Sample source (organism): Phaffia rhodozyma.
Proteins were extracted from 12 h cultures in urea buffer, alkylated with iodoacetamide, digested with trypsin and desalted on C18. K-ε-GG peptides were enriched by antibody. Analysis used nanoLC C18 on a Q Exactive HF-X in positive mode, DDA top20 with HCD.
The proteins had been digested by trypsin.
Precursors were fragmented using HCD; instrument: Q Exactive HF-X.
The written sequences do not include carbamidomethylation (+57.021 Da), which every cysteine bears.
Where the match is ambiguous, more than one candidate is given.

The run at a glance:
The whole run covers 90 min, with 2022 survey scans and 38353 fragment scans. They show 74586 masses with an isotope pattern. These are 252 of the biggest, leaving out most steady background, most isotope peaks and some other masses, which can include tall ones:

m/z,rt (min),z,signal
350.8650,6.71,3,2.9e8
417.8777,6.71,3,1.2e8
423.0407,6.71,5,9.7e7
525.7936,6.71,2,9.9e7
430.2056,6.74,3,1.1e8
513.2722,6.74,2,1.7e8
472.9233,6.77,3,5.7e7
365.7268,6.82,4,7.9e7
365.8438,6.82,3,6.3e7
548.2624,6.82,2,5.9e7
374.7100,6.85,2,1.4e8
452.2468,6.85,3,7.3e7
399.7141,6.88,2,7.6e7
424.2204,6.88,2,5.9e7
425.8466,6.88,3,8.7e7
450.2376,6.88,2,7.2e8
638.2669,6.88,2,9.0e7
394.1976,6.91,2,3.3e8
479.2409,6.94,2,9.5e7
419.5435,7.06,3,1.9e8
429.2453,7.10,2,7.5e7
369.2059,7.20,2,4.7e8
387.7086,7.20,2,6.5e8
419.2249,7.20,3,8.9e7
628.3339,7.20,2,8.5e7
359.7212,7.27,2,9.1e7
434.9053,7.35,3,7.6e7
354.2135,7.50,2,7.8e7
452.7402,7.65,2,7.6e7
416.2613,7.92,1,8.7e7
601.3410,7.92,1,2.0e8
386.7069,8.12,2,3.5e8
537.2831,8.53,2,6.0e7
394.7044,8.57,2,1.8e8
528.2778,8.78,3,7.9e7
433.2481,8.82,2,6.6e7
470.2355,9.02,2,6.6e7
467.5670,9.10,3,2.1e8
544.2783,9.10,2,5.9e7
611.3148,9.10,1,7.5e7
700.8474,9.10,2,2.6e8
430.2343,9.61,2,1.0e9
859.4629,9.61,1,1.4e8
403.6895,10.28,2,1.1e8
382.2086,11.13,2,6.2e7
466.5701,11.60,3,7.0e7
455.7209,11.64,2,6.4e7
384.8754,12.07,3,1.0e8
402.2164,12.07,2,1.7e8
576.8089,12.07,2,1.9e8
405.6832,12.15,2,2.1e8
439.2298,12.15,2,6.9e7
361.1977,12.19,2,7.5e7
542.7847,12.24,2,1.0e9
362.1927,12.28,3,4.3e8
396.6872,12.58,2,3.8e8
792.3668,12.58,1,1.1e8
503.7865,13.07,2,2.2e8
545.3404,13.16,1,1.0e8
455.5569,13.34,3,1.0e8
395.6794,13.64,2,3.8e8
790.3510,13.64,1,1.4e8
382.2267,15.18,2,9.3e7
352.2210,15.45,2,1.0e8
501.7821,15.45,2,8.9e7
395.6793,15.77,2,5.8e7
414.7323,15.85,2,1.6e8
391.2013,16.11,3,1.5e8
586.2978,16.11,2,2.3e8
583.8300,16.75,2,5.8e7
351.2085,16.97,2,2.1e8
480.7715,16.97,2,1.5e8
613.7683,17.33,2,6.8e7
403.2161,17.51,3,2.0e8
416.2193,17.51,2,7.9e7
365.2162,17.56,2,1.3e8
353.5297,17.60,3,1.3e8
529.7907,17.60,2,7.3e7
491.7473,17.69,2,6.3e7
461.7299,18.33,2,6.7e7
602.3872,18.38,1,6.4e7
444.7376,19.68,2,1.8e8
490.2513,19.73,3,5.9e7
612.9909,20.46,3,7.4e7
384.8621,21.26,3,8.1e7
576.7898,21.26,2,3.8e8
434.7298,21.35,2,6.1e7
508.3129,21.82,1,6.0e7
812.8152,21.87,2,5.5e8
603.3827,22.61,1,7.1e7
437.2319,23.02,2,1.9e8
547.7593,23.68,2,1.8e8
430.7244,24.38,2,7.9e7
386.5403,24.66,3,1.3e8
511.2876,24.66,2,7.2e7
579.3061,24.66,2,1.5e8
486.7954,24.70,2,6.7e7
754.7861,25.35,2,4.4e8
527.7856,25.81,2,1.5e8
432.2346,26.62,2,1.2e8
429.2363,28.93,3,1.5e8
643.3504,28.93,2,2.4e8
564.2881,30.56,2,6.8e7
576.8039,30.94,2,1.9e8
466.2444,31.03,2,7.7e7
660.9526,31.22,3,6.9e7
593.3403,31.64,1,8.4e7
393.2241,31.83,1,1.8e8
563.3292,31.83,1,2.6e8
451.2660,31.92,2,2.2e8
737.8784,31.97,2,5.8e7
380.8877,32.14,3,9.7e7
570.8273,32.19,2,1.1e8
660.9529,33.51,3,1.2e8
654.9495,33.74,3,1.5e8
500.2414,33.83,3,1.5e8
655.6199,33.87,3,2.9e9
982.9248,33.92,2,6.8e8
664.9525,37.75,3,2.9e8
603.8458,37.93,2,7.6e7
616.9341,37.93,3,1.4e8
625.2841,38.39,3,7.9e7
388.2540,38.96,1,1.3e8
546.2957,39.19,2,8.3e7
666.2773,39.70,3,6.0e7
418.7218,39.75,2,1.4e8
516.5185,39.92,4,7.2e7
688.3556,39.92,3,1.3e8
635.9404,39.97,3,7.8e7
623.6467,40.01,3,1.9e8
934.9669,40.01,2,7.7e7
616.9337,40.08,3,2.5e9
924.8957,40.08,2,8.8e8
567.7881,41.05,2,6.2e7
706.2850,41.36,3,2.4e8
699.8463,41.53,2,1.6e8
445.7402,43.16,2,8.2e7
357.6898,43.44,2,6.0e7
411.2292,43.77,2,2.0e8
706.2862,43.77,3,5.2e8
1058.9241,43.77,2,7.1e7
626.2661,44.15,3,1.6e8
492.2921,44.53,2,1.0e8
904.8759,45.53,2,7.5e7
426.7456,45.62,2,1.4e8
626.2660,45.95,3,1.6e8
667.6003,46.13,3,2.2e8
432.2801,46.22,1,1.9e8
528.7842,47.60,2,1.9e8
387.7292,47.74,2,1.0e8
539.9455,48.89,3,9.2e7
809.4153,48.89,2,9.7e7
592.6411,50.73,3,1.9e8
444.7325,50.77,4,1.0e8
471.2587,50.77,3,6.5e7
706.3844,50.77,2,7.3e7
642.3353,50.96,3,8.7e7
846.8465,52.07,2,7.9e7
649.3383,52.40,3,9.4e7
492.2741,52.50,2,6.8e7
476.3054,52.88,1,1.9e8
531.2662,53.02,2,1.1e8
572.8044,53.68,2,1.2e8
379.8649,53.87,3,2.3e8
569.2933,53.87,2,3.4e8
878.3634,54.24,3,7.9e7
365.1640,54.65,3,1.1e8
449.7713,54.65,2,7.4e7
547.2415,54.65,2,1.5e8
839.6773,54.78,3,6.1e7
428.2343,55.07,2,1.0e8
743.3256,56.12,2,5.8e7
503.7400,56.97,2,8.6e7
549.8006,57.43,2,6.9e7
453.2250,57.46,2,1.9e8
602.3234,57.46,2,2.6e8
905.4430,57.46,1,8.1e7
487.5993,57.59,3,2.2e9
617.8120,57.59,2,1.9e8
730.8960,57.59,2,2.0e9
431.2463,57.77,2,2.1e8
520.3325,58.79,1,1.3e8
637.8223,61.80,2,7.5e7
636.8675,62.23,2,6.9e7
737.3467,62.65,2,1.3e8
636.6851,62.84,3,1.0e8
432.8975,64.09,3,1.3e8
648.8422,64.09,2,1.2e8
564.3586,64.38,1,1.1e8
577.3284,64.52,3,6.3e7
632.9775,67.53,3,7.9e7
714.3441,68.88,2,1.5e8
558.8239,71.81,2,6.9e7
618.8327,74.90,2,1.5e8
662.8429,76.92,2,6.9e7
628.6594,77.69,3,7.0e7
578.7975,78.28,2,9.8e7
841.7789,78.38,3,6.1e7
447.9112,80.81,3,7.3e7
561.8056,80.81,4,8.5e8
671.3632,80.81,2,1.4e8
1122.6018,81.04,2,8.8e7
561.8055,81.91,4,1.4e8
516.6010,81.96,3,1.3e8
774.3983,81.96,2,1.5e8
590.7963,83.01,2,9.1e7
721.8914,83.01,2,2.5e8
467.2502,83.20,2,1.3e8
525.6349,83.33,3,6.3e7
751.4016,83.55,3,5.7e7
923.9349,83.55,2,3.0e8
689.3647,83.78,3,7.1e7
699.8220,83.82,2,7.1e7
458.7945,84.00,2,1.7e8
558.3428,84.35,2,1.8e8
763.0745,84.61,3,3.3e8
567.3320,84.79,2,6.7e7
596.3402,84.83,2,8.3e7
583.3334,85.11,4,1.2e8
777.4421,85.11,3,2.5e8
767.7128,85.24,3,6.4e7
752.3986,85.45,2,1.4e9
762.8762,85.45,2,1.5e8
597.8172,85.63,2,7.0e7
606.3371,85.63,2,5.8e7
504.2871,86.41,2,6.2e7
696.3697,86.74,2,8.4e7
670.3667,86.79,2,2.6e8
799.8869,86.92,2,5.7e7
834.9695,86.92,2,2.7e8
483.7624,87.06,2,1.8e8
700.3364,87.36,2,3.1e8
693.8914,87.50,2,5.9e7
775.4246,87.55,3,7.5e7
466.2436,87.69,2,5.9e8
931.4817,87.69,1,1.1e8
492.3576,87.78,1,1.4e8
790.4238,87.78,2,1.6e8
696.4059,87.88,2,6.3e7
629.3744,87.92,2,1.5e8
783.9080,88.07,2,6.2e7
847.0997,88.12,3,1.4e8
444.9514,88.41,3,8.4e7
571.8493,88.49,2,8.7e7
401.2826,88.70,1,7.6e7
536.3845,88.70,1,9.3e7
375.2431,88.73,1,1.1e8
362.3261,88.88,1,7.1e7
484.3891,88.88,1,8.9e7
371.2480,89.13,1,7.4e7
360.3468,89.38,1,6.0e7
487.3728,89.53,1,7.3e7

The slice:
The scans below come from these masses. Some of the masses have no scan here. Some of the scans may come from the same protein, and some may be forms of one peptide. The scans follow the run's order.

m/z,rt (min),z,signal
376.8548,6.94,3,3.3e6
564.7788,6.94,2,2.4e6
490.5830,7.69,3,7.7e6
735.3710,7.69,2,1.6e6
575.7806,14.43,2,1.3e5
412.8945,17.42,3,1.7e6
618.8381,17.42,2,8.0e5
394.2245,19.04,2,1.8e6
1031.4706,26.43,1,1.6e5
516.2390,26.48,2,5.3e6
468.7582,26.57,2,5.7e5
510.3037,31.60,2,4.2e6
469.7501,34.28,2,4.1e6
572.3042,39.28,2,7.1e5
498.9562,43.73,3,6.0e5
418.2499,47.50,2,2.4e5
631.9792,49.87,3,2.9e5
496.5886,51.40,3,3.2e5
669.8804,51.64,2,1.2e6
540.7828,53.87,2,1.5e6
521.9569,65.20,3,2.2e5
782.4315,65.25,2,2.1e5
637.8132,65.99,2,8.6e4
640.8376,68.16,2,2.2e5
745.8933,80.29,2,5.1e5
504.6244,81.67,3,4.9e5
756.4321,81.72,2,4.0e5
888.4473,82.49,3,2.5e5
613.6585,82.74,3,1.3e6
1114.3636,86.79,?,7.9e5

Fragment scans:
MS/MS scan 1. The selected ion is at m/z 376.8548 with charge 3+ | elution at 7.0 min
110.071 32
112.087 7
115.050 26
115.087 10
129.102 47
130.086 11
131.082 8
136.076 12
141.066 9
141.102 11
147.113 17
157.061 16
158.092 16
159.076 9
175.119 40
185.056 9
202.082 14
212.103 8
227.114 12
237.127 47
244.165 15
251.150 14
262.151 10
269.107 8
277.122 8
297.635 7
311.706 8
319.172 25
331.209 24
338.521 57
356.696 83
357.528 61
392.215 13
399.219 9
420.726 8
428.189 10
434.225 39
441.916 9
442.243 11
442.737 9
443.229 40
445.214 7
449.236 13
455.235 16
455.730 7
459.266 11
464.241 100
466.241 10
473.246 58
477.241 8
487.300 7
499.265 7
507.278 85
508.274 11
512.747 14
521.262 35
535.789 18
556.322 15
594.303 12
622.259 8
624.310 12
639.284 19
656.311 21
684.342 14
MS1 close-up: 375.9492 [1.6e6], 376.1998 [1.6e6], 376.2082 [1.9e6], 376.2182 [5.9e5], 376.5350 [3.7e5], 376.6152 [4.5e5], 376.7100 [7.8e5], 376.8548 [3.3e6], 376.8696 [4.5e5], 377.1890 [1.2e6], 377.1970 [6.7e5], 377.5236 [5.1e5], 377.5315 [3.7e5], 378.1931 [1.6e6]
Matched peaks: y1 +R (175.12) | y3 +SG (319.17) | y5 +PG (473.25) | y5++ (237.13) | y7 +PN (684.34) | y8++ +R (420.73) | y9++ +S (464.24) | y10++ +N (521.26) | b2 +SN (202.08) | b4 +SR (445.21) | b6 +PN (656.31) | y1-NH3 (158.09) | y5-H2O (455.24) | y9-NH3++ (455.73) | y10-NH3++ (512.75) | b2-NH3 (185.06) | b4-NH3 (428.19) | b6-NH3 (639.28) | R-NH3 immonium (112.09)
ID: SNSRPNPGSGR
Conf.: near certain, 99%
Alternative assignments: none in contention

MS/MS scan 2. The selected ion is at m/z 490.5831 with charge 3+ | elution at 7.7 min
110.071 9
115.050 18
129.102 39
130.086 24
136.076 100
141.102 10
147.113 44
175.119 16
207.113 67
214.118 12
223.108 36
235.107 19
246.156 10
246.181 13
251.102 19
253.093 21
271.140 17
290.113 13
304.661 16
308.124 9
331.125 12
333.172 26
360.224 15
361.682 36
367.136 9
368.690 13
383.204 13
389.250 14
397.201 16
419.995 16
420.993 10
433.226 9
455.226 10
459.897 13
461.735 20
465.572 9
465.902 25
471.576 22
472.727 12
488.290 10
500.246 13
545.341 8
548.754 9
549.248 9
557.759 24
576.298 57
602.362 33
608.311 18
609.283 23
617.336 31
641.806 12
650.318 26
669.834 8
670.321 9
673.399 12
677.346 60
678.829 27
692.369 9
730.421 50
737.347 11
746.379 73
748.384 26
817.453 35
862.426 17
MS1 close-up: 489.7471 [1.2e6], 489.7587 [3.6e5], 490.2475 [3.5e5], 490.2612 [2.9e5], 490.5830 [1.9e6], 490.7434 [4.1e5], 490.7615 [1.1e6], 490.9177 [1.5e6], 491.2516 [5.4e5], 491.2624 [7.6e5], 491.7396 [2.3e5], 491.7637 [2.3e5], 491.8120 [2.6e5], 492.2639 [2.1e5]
Matched peaks: y1 +K (147.11) | y2 +V (246.18) | y3 +N (360.22) | y5 +SE (576.30) | y6 +T (677.35) | y7 +A (748.38) | y8 +N (862.43) | y9++ +H (500.25) | y10++ +D (557.76) | y11++ +K[+114.0429] (678.83) | b4 (608.31) | b4++ (304.66) | b5++ +N (361.68) | b6++ +A (397.20) | y1-H2O (129.10) | y1-NH3 (130.09) | y10-H2O++ (548.75) | y10-NH3++ (549.25) | y11-NH3++ (670.32) | int. SEN (331.13) | int. DHN (367.14) | H immonium (110.07)
ID: LK[+114.0429]DHNATSENVK
Conf.: near certain, 99%
Alternative assignments: none in contention

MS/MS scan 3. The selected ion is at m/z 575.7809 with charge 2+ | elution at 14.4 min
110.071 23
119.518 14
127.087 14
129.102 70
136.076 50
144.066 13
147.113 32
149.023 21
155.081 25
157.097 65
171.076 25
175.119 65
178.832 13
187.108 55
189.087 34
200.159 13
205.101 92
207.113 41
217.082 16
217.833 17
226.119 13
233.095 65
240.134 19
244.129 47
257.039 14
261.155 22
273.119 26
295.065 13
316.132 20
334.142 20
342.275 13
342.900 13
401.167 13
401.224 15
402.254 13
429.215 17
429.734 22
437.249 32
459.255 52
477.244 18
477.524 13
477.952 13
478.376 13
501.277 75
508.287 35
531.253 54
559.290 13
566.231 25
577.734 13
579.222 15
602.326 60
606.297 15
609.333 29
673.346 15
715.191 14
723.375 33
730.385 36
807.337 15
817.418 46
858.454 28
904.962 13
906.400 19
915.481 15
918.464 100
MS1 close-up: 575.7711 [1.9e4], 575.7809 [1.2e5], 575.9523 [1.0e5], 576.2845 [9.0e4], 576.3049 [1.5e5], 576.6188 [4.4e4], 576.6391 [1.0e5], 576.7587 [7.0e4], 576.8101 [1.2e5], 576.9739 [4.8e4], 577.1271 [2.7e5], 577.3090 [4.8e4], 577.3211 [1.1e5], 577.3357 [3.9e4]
Matched peaks: y1 +R (175.12) | y5 (501.28) | y6 +T (602.33) | y7 +Q (730.39) | y8 +S (817.42) | y9 +T (918.46) | b2 +TM (233.10) | b3 +T (334.14) | b3-H2O (316.13) | a2 (205.10) | int. PAA (240.13)
ID: TMTSQTPAASR
Conf.: near certain, 99%
Alternative assignments: none in contention

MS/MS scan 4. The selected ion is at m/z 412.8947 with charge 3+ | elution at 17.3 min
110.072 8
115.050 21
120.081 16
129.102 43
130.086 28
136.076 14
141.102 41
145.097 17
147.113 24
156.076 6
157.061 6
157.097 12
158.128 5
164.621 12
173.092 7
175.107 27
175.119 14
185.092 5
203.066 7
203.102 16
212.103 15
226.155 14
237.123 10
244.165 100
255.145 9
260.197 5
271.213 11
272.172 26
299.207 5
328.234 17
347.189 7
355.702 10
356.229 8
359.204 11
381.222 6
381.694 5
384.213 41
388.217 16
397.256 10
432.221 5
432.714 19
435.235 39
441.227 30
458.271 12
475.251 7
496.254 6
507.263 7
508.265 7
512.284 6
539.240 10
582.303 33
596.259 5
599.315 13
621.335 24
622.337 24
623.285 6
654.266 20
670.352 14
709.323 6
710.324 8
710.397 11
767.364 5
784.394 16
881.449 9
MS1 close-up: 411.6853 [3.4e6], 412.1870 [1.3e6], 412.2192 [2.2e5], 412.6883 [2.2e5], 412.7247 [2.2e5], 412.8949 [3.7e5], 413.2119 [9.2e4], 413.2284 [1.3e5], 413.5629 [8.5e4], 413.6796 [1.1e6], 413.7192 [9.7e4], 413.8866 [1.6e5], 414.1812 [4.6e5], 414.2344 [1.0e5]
Matched peaks: y1 +K (147.11) | y2 +L (260.20) | y3 +H (397.26) | y4 +D (512.28) | y5 +S (599.32) | y6 +A (670.35) | y7 +N (784.39) | y8 +P (881.45) | y8++ (441.23) | b2 +K[+114.0429]I (356.23) | y1-H2O (129.10) | y1-NH3 (130.09) | y7-NH3 (767.36) | y8-H2O++ (432.22) | y8-NH3++ (432.71) | b5-NH3 (621.34) | a2 (328.23) | H immonium (110.07)
ID: K[+114.0429]IPNASDHLK
Conf.: near certain, 99%
Alternative assignments: none in contention

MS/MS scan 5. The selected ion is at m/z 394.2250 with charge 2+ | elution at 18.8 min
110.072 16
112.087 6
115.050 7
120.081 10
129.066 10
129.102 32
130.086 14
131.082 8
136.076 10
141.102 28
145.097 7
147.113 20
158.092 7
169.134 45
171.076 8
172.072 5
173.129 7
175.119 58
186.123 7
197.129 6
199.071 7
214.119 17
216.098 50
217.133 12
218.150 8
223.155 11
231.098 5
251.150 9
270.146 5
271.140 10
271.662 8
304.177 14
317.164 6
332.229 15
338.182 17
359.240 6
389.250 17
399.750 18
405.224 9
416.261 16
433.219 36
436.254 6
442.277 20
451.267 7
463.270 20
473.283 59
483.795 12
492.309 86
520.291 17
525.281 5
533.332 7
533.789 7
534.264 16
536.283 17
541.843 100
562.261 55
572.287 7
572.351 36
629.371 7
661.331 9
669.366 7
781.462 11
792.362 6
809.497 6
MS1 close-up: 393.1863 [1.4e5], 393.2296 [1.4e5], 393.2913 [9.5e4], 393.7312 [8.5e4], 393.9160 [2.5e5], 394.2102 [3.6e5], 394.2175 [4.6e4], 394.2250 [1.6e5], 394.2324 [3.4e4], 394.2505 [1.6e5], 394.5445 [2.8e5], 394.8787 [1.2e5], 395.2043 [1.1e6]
Matched peaks: y1 +R (175.12) | y3 +AL (359.24) | y4 +G (416.26) | y5 +G (473.28) | y6 +V (572.35) | b2 +TN (216.10) | y1-NH3 (158.09) | y7-NH3 (669.37) | b2-NH3 (199.07) | int. VGG (214.12) | int. NVG (271.14) | R-NH3 immonium (112.09)
ID: TNVGGALR
Conf.: near certain, 99%
Alternative assignments: none in contention

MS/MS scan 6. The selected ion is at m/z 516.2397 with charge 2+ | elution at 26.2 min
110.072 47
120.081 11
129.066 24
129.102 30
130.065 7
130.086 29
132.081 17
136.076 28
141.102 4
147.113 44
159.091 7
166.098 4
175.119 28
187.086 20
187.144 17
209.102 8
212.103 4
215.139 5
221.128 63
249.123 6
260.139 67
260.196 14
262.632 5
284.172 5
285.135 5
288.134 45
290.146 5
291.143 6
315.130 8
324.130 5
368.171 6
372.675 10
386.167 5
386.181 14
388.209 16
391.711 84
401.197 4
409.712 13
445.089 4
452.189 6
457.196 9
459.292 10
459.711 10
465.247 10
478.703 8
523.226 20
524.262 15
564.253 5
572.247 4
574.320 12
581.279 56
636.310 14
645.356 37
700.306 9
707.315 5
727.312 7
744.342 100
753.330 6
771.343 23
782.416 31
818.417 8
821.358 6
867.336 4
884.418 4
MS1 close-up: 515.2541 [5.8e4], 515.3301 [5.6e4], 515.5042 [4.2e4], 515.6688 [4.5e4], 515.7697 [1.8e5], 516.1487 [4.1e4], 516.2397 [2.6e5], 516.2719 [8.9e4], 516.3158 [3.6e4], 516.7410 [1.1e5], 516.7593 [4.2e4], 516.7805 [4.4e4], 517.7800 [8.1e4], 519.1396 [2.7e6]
Matched peaks: y1 +R (175.12) | y2 +D (290.15) | y4 +PH (524.26) | y4++ (262.63) | y5 +G (581.28) | y5++ (291.14) | y6 +Y (744.34) | y6++ (372.68) | b2 +TW (288.13) | y5-NH3 (564.25) | y6-NH3 (727.31) | y7-NH3++ (457.20) | a2 (260.14) | H immonium (110.07) | Y immonium (136.08) | W immonium (159.09)
ID: TWYGPHDR
Conf.: near certain, 99%
Alternative assignments: none in contention

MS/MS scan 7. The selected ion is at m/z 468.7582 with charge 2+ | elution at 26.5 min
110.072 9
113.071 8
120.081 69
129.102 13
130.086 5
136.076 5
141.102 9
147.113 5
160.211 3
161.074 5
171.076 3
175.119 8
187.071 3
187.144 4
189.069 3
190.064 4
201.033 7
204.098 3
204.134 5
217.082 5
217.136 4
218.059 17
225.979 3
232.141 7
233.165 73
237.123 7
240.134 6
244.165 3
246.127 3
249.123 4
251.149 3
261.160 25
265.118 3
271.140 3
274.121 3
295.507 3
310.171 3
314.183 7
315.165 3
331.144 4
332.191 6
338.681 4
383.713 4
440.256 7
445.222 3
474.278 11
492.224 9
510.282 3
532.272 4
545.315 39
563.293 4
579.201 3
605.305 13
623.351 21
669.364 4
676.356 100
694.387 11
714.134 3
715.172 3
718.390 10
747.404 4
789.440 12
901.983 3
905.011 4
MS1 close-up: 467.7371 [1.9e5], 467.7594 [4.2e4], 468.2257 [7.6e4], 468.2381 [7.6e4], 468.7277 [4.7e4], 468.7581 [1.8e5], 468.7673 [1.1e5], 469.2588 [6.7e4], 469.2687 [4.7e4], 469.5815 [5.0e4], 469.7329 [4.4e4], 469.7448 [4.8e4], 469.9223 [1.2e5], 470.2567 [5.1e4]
Matched peaks: y1 +R (175.12) | y2 +G (232.14) | y3 +K[+114.0429] (474.28) | y4 +A (545.32) | y5 +M (676.36) | y5++ (338.68) | y6 +L (789.44) | b2 +FL (261.16) | b4-H2O (445.22) | a2 (233.17) | int. AK[+114.0429] (314.18) | F immonium (120.08)
ID: FLMAK[+114.0429]GR
Conf.: near certain, 99%
Alternative assignments: none in contention

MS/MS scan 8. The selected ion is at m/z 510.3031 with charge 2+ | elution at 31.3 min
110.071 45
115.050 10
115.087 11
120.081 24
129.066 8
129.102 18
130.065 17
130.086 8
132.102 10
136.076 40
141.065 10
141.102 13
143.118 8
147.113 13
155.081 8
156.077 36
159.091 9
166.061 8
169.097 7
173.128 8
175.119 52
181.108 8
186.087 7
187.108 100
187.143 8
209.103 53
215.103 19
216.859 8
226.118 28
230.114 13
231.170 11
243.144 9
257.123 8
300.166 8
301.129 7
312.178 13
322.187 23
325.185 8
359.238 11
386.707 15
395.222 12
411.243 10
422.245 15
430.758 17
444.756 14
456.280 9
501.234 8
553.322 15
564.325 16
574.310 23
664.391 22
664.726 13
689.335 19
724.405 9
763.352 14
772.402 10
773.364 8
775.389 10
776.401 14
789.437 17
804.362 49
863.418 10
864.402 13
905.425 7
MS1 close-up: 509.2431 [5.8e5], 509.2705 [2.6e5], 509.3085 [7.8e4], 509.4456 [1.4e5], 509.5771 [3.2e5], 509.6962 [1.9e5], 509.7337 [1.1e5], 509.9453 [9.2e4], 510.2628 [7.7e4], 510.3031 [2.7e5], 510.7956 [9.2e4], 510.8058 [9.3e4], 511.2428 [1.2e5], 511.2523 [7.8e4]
Matched peaks: y1 +I (132.10) | y2 +V (231.17) | y4 +PQ (456.28) | b2 +AH (209.10) | b3 +I (322.19) | b4 +K[+114.0429] (564.33) | b6 +PQ (789.44) | b6++ (395.22) | b7++ +V (444.76) | b6-NH3 (772.40) | b6-NH3++ (386.71) | a2 (181.11) | int. PQV (325.19) | H immonium (110.07)
ID: AHIK[+114.0429]PQVI
Conf.: near certain, 98%
Alternative assignments: none in contention
Likely also present: DVDDYVHR, charge 2, m/z 509.73; its peaks: y1 (175.12) | b2 (215.10) | y2 (312.18) | y3 (411.24) | y4 (574.31) | y5 (689.34) | y6 (804.36)

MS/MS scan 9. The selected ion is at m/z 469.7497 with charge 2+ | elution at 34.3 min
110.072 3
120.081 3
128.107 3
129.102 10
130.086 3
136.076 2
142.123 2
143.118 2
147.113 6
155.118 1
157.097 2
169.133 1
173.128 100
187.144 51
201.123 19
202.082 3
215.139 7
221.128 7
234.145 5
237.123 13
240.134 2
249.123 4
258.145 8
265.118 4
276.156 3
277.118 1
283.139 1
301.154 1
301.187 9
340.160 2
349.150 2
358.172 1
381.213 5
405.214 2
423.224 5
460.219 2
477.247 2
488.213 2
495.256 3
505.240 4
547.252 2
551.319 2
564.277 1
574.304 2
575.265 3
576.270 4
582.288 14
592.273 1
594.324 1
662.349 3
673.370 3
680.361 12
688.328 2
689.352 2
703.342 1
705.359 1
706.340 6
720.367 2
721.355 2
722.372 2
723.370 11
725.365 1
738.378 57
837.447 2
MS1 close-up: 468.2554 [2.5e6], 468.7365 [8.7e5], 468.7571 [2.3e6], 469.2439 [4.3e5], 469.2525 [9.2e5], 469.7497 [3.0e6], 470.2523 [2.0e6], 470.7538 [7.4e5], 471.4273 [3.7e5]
Matched peaks: y1 +K (147.11) | y2 +S (234.15) | y3 +F (381.21) | y4 +N (495.26) | y5 +S (582.29) | y7 +GV (738.38) | y8 +V (837.45) | b2 +TV (201.12) | b3 +G (258.15) | b7 (705.36) | y1-H2O (129.10) | y1-NH3 (130.09) | y4-H2O (477.25) | y5-H2O (564.28) | y7-H2O (720.37) | y7-NH3 (721.36) | b3-H2O (240.13) | b7-NH3 (688.33) | a2 (173.13) | int. VG (157.10) | int. SN (202.08) | int. SNF (349.15) | int. GVSN (358.17) | F immonium (120.08)
ID: TVGVSNFSK
Conf.: near certain, 99%
Alternative assignments: none in contention

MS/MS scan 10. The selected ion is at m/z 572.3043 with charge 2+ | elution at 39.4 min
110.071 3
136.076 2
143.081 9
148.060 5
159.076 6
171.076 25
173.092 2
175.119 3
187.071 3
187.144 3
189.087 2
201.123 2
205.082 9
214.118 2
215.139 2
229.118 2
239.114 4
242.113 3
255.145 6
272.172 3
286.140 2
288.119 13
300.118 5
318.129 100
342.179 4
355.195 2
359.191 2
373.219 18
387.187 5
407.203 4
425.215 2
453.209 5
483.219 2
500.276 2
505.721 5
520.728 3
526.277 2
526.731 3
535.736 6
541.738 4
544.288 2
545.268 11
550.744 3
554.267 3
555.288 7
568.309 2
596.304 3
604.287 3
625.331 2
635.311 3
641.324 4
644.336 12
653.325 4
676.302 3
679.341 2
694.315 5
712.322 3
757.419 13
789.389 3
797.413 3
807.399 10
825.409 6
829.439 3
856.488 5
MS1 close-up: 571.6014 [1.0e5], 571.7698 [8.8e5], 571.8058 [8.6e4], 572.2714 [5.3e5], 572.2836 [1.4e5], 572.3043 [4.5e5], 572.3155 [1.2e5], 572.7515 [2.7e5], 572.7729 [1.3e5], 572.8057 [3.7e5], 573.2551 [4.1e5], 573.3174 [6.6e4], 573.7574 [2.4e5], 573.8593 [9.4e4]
Matched peaks: y1 +R (175.12) | y3 +PT (373.22) | y5 +GD (545.27) | y6 +V (644.34) | y7 +L (757.42) | y8 +V (856.49) | b2 +TG (159.08) | b3 +E (288.12) | b4 +V (387.19) | b5 +L (500.28) | a4 (359.19) | int. GEV (286.14)
ID: TGEVLVGDPTR
Conf.: near certain, 98%
Alternative assignments: none in contention

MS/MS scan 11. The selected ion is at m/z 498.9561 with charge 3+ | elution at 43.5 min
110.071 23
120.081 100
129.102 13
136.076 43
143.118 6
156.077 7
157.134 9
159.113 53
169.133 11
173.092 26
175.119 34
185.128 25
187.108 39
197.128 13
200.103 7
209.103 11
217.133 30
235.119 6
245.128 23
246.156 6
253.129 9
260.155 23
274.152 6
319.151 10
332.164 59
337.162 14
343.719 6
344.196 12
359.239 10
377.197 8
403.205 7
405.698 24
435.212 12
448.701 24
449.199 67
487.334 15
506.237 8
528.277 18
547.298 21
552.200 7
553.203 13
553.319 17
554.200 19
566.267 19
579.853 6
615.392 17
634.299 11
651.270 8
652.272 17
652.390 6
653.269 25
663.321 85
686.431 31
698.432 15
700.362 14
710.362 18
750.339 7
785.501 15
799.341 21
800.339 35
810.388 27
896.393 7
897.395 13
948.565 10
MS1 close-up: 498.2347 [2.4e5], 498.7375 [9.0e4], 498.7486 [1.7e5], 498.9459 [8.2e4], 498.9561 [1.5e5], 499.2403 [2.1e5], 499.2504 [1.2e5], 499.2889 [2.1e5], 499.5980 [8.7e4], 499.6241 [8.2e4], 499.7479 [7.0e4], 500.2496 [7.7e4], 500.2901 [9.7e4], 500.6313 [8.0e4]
Matched peaks: y1 +R (175.12) | y4 +ALK (487.33) | y5 +Q (615.39) | y6 +A (686.43) | y6++ (343.72) | y7 +V (785.50) | y8 +Y (948.57) | y10++ +PI (579.85) | b2 +HA (209.10) | b3 +Q (337.16) | b5 +PI (547.30) | b5++ (274.15) | b6 +Y (710.36) | b3-H2O (319.15) | H immonium (110.07) | Y immonium (136.08)
ID: HAQPIYVAQALKR
Conf.: near certain, 99%
Alternative assignments: none in contention

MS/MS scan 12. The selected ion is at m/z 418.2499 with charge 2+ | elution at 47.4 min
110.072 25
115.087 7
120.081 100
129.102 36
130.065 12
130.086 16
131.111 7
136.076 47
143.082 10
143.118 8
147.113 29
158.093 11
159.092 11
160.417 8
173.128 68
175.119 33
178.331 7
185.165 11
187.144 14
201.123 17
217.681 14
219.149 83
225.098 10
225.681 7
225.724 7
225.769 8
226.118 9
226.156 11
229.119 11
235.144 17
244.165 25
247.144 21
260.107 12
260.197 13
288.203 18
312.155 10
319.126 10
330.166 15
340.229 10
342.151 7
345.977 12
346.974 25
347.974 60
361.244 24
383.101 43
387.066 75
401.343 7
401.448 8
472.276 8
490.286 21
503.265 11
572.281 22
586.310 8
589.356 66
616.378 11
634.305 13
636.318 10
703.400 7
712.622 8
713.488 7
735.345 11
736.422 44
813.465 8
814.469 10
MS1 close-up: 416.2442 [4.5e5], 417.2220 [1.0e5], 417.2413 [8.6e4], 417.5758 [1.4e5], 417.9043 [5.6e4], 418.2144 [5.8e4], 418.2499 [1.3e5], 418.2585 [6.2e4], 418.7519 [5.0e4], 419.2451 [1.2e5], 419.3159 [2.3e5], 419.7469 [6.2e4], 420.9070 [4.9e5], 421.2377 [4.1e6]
Matched peaks: y1 +K (147.11) | y2 +L (260.20) | y3 +T (361.24) | y4 +E (490.29) | y5 +V (589.36) | y6 +F (736.42) | b2 +VF (247.14) | y1-H2O (129.10) | y1-NH3 (130.09) | y4-H2O (472.28) | a2 (219.15) | int. VET-H2O (312.16) | int. VET (330.17) | F immonium (120.08)
ID: VFVETLK
Conf.: near certain, 99%
Alternative assignments: none in contention

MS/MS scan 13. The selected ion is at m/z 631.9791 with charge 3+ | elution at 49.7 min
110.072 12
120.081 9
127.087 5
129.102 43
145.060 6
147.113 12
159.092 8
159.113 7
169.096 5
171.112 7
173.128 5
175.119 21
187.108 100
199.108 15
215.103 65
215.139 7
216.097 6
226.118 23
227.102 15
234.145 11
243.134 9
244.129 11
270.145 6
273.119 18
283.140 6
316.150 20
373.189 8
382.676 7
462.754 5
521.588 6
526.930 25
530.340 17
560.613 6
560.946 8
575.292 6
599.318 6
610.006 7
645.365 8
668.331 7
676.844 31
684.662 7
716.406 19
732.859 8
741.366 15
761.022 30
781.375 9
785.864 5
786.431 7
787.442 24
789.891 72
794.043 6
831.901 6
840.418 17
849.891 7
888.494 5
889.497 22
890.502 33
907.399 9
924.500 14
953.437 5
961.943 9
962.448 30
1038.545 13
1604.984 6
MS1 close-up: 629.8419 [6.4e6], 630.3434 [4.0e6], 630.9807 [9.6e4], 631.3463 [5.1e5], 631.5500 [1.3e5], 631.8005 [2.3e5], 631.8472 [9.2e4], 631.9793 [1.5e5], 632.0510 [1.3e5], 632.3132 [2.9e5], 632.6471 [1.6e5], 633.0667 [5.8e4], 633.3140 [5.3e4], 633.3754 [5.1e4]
Matched peaks: y1 +R (175.12) | y3 +LK[+114.0429] (530.34) | y4 +D (645.37) | y5 +A (716.41) | y6 +A (787.44) | y7 +H (924.50) | y7++ (462.75) | y8 +N (1038.55) | y10++ +WQ (676.84) | y11++ +E (741.37) | y12++ +P (789.89) | y12+++ (526.93) | y13++ +T (840.42) | y13+++ (560.61) | b2 +DV (215.10) | b3 +T (316.15) | y9-NH3++ (575.29) | y10-NH3++ (668.33) | y11-NH3++ (732.86) | y12-NH3++ (781.38) | y13-NH3++ (831.90) | a2 (187.11) | int. TP-CO (171.11) | int. TP (199.11) | int. PE (227.10) | H immonium (110.07) | W immonium (159.09) | y13+++ M+1 (560.95)
ID: DVTPEWQNHAADLK[+114.0429]R
Conf.: near certain, 99%
Alternative assignments: none in contention

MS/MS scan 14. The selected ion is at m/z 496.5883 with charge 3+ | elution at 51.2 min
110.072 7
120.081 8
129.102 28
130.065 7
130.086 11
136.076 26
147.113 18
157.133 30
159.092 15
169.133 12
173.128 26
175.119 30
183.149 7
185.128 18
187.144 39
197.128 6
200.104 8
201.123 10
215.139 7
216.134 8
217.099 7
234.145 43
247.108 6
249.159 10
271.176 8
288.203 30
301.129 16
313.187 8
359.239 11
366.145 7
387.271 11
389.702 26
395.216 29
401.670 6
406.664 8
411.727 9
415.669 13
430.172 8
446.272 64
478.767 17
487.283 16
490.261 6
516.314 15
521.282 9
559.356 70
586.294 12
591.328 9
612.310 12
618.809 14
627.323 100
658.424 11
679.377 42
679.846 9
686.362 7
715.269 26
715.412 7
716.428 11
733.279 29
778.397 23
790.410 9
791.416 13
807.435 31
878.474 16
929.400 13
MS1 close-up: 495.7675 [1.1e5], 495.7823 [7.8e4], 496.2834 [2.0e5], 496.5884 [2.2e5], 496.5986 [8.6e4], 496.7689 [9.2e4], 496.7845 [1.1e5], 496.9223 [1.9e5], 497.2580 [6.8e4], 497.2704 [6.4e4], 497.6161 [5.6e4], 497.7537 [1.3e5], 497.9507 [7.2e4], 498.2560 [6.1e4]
Matched peaks: y1 +R (175.12) | y2 +I (288.20) | y3 +A (359.24) | y4 +S (446.27) | y5 +I (559.36) | y6 +V (658.42) | b2 +YH (301.13) | b3 +E (430.17) | b6 +SES (733.28) | b7++ +P (415.67) | b8 +V (929.40) | y2-NH3 (271.18) | y10-NH3++ (521.28) | b6-H2O (715.27) | b7-H2O++ (406.66) | H immonium (110.07) | Y immonium (136.08)
ID: YHESESPVISAIR
Conf.: near certain, 99%
Alternative assignments: none in contention

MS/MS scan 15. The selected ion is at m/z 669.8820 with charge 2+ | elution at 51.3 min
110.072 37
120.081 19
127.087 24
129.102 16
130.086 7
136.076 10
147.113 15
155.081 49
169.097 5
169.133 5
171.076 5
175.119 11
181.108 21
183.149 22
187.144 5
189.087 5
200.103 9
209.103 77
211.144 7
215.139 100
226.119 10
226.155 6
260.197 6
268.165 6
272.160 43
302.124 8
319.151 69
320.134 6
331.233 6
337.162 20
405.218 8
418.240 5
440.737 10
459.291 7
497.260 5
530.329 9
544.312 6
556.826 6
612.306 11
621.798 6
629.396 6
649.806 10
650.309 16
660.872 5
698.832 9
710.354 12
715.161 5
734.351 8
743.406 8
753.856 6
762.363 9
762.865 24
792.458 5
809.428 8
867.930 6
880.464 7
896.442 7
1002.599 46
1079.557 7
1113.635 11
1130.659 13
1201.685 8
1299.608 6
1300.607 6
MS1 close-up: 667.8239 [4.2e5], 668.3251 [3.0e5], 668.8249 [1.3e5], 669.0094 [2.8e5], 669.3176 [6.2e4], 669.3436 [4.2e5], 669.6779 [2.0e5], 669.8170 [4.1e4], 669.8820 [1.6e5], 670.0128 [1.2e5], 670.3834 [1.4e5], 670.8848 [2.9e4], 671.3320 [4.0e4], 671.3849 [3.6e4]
Against scan 11, the neutral mass is about 156.10 Da lighter. The peaks in common include scan 11's b2, b3 and b6. Moved by the same mass: that scan's y4 to 331.23 (y3 here), y5 to 459.29 (y4 here), y6 to 530.33 (y5 here), y7 to 629.40 (y6 here), y8 to 792.46 (y7 here).
Matched peaks: y1 +K (147.11) | y2 +L (260.20) | y3 +A (331.23) | y4 +Q (459.29) | y5 +A (530.33) | y6 +V (629.40) | y7 +Y (792.46) | y9 +PI (1002.60) | y10 +Q (1130.66) | y11 +A (1201.69) | b2 +HA (209.10) | b3 +Q (337.16) | b6 +PIY (710.35) | b7 +V (809.43) | b7++ (405.22) | b8 +A (880.46) | b8++ (440.74) | b10 +QA (1079.56) | y1-H2O (129.10) | y1-NH3 (130.09) | y10-NH3 (1113.64) | b3-H2O (319.15) | b3-NH3 (320.13) | a2 (181.11) | precursor-H2O++ (660.87) | int. PI-CO (183.15) | int. AQ (200.10) | int. PI (211.14) | int. QP (226.12) | int. PIYVA (544.31) | H immonium (110.07) | Y immonium (136.08)
ID: HAQPIYVAQALK
Conf.: near certain, 99%
Alternative assignments: none in contention

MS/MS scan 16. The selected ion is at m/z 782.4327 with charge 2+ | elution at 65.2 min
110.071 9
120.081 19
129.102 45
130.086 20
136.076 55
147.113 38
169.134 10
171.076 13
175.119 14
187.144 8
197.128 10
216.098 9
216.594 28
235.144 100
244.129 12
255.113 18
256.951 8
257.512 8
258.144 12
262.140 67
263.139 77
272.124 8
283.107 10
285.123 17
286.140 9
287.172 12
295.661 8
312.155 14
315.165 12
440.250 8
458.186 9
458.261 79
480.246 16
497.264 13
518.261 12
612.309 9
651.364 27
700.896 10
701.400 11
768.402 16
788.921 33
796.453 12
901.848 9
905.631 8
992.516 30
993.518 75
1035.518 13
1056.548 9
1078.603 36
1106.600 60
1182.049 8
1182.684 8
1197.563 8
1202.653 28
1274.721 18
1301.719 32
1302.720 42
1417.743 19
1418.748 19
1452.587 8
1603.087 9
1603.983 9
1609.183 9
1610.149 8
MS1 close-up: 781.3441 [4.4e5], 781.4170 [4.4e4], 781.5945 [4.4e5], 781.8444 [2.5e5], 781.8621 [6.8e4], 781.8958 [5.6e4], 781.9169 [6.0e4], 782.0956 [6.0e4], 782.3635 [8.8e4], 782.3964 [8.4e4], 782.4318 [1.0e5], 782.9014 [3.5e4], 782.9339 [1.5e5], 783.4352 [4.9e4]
Matched peaks: y1 +K (147.11) | y2 +D (262.14) | y4 +PV (458.26) | y7 +PQL (796.45) | y10 +SYR (1202.65) | y11 +V (1301.72) | y11++ (651.36) | y12++ +V (700.90) | b2 +YV (263.14) | b5 +VSY (612.31) | b6 +R (768.40) | b8 +PQ (993.52) | b8++ (497.26) | b9 +L (1106.60) | b11 +PV (1302.72) | b12 +D (1417.74) | y1-H2O (129.10) | y1-NH3 (130.09) | y2-H2O (244.13) | y4-H2O (440.25) | a2 (235.14) | a9 (1078.60) | a11 (1274.72) | int. PV-CO (169.13) | int. PV (197.13) | int. PVD (312.16) | Y immonium (136.08) | y12++ M+1 (701.40) | b12 M+1 (1418.75)
ID: YVVSYRPQLPVDK
Conf.: near certain, 99%
Alternative assignments: none in contention

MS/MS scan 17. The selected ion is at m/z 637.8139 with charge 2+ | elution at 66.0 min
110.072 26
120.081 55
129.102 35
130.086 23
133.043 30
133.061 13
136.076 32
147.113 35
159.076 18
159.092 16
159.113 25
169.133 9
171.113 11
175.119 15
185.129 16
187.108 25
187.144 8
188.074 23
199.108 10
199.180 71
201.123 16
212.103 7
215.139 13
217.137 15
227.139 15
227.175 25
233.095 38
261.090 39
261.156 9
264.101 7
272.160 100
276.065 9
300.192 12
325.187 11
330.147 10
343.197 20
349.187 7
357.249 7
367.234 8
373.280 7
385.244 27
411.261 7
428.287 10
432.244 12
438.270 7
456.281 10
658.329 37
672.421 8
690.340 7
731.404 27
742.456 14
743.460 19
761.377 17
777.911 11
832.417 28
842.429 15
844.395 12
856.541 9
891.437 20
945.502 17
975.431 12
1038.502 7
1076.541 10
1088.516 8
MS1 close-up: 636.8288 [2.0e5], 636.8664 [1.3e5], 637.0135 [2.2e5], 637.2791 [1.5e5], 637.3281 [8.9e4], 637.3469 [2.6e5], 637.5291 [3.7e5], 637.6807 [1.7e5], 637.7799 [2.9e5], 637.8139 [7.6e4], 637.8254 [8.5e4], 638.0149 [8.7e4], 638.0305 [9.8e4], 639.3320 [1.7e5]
Matched peaks: y1 +K (147.11) | y2 +N (261.16) | y5 +PNW (658.33) | y7 +AD (844.40) | y8 +M (975.43) | y9 +L (1088.52) | b2 +SV (187.11) | b3 +L (300.19) | y1-H2O (129.10) | y1-NH3 (130.09) | a2 (159.11) | W immonium (159.09)
ID: SVLMADPNWNK
Conf.: near certain, 99%
Alternative assignments: none in contention

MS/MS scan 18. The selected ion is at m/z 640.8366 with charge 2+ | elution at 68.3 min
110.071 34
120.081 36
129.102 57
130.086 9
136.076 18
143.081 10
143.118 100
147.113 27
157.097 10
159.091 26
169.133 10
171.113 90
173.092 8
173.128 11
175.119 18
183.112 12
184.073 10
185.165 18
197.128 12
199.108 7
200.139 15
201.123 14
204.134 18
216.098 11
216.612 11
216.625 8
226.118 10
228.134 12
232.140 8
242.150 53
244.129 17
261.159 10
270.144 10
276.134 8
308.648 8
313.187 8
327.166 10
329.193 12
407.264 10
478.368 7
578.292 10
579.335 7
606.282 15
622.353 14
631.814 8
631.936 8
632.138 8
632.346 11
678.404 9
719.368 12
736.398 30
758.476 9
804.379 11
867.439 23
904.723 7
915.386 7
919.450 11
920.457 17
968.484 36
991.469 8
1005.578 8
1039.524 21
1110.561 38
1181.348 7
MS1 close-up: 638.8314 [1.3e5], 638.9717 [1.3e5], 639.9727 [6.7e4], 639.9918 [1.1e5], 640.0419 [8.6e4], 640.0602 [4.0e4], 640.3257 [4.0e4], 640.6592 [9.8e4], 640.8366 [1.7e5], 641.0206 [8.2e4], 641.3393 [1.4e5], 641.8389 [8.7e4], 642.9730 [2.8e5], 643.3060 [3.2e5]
Matched peaks: y1 +K (147.11) | y3 +FL (407.26) | y5 +TN (622.35) | y6 +N (736.40) | y7 +M (867.44) | y8 +T (968.48) | y9 +A (1039.52) | y10 +A (1110.56) | b2 +AV (171.11) | b3 +A (242.15) | b4 +A (313.19) | y1-H2O (129.10) | y1-NH3 (130.09) | y6-NH3 (719.37) | a2 (143.12) | int. AA (143.08) | int. AT (173.09) | int. NT (216.10) | int. AAT-H2O (226.12) | int. AAT (244.13) | int. FL (261.16) | F immonium (120.08)
ID: AVAATMNTNFLK
Conf.: near certain, 99%
Alternative assignments: none in contention

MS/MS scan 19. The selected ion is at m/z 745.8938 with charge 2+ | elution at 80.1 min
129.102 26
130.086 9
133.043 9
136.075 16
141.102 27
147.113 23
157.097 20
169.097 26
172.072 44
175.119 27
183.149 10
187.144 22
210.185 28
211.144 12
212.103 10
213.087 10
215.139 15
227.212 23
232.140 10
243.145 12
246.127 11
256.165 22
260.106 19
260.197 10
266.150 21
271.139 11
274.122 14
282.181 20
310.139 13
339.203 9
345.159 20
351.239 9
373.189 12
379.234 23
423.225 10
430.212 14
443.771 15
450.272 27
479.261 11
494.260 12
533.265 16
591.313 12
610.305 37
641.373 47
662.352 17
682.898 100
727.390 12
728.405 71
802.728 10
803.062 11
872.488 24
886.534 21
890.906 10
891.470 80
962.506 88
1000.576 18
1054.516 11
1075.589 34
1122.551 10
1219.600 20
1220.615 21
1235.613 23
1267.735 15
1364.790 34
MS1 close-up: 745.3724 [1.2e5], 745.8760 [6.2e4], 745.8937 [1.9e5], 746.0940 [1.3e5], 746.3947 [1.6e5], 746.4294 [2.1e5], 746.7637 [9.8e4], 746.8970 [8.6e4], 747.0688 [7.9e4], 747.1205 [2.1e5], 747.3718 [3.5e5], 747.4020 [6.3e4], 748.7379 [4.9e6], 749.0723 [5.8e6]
Matched peaks: y1 +R (175.12) | y2 +G (232.14) | y6 (641.37) | y7 +S (728.41) | y8 +Y (891.47) | y9 +A (962.51) | y10 +L (1075.59) | y11 +C (1235.61) | b2 +GV (157.10) | b3 +V (256.17) | a2 (129.10) | int. PLA (282.18) | int. CLA (345.16) | int. VCL (373.19) | C(cam) immonium (133.04) | Y immonium (136.08)
ID: GVVCLAYSPLAQGR
Conf.: near certain, 99%
Alternative assignments: none in contention

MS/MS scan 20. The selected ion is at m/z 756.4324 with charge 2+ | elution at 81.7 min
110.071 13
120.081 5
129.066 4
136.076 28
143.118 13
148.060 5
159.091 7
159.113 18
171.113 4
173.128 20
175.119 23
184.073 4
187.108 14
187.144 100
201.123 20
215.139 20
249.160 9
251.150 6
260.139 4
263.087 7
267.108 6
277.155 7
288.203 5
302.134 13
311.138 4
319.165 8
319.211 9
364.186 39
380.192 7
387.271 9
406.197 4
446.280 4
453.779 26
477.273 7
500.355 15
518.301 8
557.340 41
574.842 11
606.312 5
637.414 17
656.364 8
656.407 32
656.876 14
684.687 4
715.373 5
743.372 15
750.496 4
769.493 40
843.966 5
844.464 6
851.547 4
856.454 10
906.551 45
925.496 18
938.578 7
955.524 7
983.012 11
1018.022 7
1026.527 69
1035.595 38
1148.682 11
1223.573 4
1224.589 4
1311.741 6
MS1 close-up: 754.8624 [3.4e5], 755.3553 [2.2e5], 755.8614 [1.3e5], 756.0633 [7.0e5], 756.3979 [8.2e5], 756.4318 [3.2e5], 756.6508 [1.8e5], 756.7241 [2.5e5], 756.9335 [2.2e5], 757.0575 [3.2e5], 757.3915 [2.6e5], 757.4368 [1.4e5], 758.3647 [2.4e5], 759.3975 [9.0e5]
Matched peaks: y1 +R (175.12) | y5 (557.34) | y6 +V (656.41) | y7 +I (769.49) | y8 +H (906.55) | y8++ (453.78) | y9 +E (1035.60) | y9++ (518.30) | y10 +I (1148.68) | y10++ (574.84) | y11 +Y (1311.74) | b2 +SI (201.12) | b3 +Y (364.19) | b4 +I (477.27) | b5 +E (606.31) | b6 +H (743.37) | b7 +I (856.45) | b8 +V (955.52) | a2 (173.13) | a6 (715.37) | int. IT-CO (187.14) | int. IT (215.14) | int. IY-CO (249.16) | int. HI (251.15) | int. EH (267.11) | int. IY (277.16) | int. IEH (380.19) | int. YIE (406.20) | H immonium (110.07) | Y immonium (136.08)
ID: SIYIEHIVPAITR
Conf.: near certain, 99%
Alternative assignments: none in contention

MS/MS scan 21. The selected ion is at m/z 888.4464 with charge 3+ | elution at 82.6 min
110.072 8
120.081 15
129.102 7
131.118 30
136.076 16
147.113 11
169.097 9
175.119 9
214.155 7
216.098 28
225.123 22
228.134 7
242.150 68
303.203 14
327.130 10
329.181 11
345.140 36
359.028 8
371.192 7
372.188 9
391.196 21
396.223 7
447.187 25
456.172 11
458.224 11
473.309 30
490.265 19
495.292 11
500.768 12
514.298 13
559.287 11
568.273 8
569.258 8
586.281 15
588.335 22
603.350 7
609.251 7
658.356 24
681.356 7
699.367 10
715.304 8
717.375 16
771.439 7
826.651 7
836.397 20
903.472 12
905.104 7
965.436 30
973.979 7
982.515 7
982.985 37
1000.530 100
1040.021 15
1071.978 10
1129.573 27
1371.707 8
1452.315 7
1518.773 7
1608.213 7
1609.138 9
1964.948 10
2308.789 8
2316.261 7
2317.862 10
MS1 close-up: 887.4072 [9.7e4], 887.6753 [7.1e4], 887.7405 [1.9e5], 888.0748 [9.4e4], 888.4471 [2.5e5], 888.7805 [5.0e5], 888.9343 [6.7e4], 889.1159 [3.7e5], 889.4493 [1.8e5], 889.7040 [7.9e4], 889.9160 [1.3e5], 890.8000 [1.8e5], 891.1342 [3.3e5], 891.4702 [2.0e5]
Matched peaks: y1 +K (147.11) | y3 +GV (303.20) | y5 +GL (473.31) | y6 +D (588.34) | y7 +E (717.38) | y9 +SV (903.47) | y10 +P (1000.53) | y10++ (500.77) | y11 +E (1129.57) | y12 +K[+114.0429] (1371.71) | y13 +F (1518.77) | y17 (1964.95) | y17++ (982.99) | b2 +IQ (242.15) | b3 +S (329.18) | b5 +QE (586.28) | b6 +L (699.37) | b16++ (973.98) | y1-H2O (129.10) | y10-H2O (982.52) | b2-NH3 (225.12) | b5-H2O (568.27) | b5-NH3 (569.26) | b6-H2O (681.36) | a2 (214.16) | int. PA (169.10) | int. QS (216.10) | int. GLG (228.13) | int. SQE-H2O (327.13) | int. SQE (345.14) | int. QEL (371.19) | int. K[+114.0429]E (372.19) | int. PAYD (447.19) | int. SQEL (458.22) | int. PAYDFK[+114.0429] (836.40) | F immonium (120.08) | Y immonium (136.08)
ID: IQSQELPAYDFK[+114.0429]EPSVEDGLGVK
Conf.: near certain, 99%
Alternative assignments: none in contention

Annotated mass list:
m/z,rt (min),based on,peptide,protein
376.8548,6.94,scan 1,SNSRPNPGSGR,"Mannosyltransferase 1, CMT1 (A0A0F7SF22)"
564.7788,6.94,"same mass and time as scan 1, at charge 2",SNSRPNPGSGR,"Mannosyltransferase 1, CMT1 (A0A0F7SF22)"
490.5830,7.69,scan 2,LK[+114.0429]DHNATSENVK,Atpase (A0A0F7SRY6)
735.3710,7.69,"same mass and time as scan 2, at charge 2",LK[+114.0429]DHNATSENVK,Atpase (A0A0F7SRY6)
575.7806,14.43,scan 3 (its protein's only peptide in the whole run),TMTSQTPAASR,[histone H3]-trimethyl-L-lysine(4) demethylase (A0A0F7SKY7) (rests on one peptide)
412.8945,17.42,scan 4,K[+114.0429]IPNASDHLK,Hexose transport-related protein (A0A0F7SRR6)
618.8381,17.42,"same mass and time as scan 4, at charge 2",K[+114.0429]IPNASDHLK,Hexose transport-related protein (A0A0F7SRR6)
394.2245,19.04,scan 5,TNVGGALR,Homoserine acetyltransferase (A0A0F7SFW7)
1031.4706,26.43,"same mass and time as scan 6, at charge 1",TWYGPHDR,"Mannosyltransferase 1, CMT1 (A0A0F7SF22)"
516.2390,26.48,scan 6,TWYGPHDR,"Mannosyltransferase 1, CMT1 (A0A0F7SF22)"
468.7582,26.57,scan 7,FLMAK[+114.0429]GR,Hexose transport-related protein (A0A0F7SRR6)
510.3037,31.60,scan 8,AHIK[+114.0429]PQVI,Hexose transport-related protein (A0A0F7SRR6)
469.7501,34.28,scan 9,TVGVSNFSK,Aldo-keto reductase family (A0A0F7SR71)
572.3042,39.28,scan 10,TGEVLVGDPTR,Mitochondrial import inner membrane translocase subunit TIM44 (A0A0F7SI19)
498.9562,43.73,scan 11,HAQPIYVAQALKR,"Mannosyltransferase 1, CMT1 (A0A0F7SF22)"
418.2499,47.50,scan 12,VFVETLK,Mitochondrial import inner membrane translocase subunit TIM44 (A0A0F7SI19)
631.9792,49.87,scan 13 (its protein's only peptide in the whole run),DVTPEWQNHAADLK[+114.0429]R,Uncharacterized protein (A0A0F7SNQ6) (rests on one peptide)
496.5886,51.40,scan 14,YHESESPVISAIR,Mitochondrial import inner membrane translocase subunit TIM44 (A0A0F7SI19)
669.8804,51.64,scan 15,HAQPIYVAQALK,"Mannosyltransferase 1, CMT1 (A0A0F7SF22)"
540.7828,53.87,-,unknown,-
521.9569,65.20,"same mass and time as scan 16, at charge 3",YVVSYRPQLPVDK,Atpase (A0A0F7SRY6)
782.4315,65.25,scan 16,YVVSYRPQLPVDK,Atpase (A0A0F7SRY6)
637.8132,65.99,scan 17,SVLMADPNWNK,Homoserine acetyltransferase (A0A0F7SFW7)
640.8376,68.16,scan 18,AVAATMNTNFLK,Atpase (A0A0F7SRY6)
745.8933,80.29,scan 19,GVVCLAYSPLAQGR,Aldo-keto reductase family (A0A0F7SR71)
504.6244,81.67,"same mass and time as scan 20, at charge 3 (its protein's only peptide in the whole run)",SIYIEHIVPAITR,Chorismate mutase (A0A0F7SJZ4) (rests on one peptide)
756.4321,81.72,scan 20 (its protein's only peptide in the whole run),SIYIEHIVPAITR,Chorismate mutase (A0A0F7SJZ4) (rests on one peptide)
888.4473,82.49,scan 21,IQSQELPAYDFK[+114.0429]EPSVEDGLGVK,Hexose transport-related protein (A0A0F7SRR6)
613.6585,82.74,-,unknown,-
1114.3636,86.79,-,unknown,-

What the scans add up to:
- Scans 1, 6, 11 and 15: 4 peptides of Mannosyltransferase 1, CMT1 (A0A0F7SF22, Phaffia rhodozyma). These scans cover residues 47-57, 93-105 and 462-469 of its 531 residues.
- Scans 2, 16 and 18: 3 peptides of Atpase (A0A0F7SRY6, Phaffia rhodozyma). These scans cover residues 37-48, 100-112 and 207-218 of its 410 residues.
- Scans 4, 7, 8 and 21: 4 peptides of Hexose transport-related protein (A0A0F7SRR6, Phaffia rhodozyma). These scans cover residues 8-17, 220-226 and 497-527 of its 527 residues.
- Scans 5 and 17: 2 peptides of Homoserine acetyltransferase (A0A0F7SFW7, Phaffia rhodozyma). These scans cover residues 282-292 and 504-511 of its 515 residues.
- Scans 9 and 19: 2 peptides of Aldo-keto reductase family (A0A0F7SR71, Phaffia rhodozyma). These scans cover residues 174-182 and 226-239 of its 342 residues.
- Scans 10, 12 and 14: 3 peptides of Mitochondrial import inner membrane translocase subunit TIM44 (A0A0F7SI19, Phaffia rhodozyma). These scans cover residues 66-72, 273-285 and 411-421 of its 458 residues.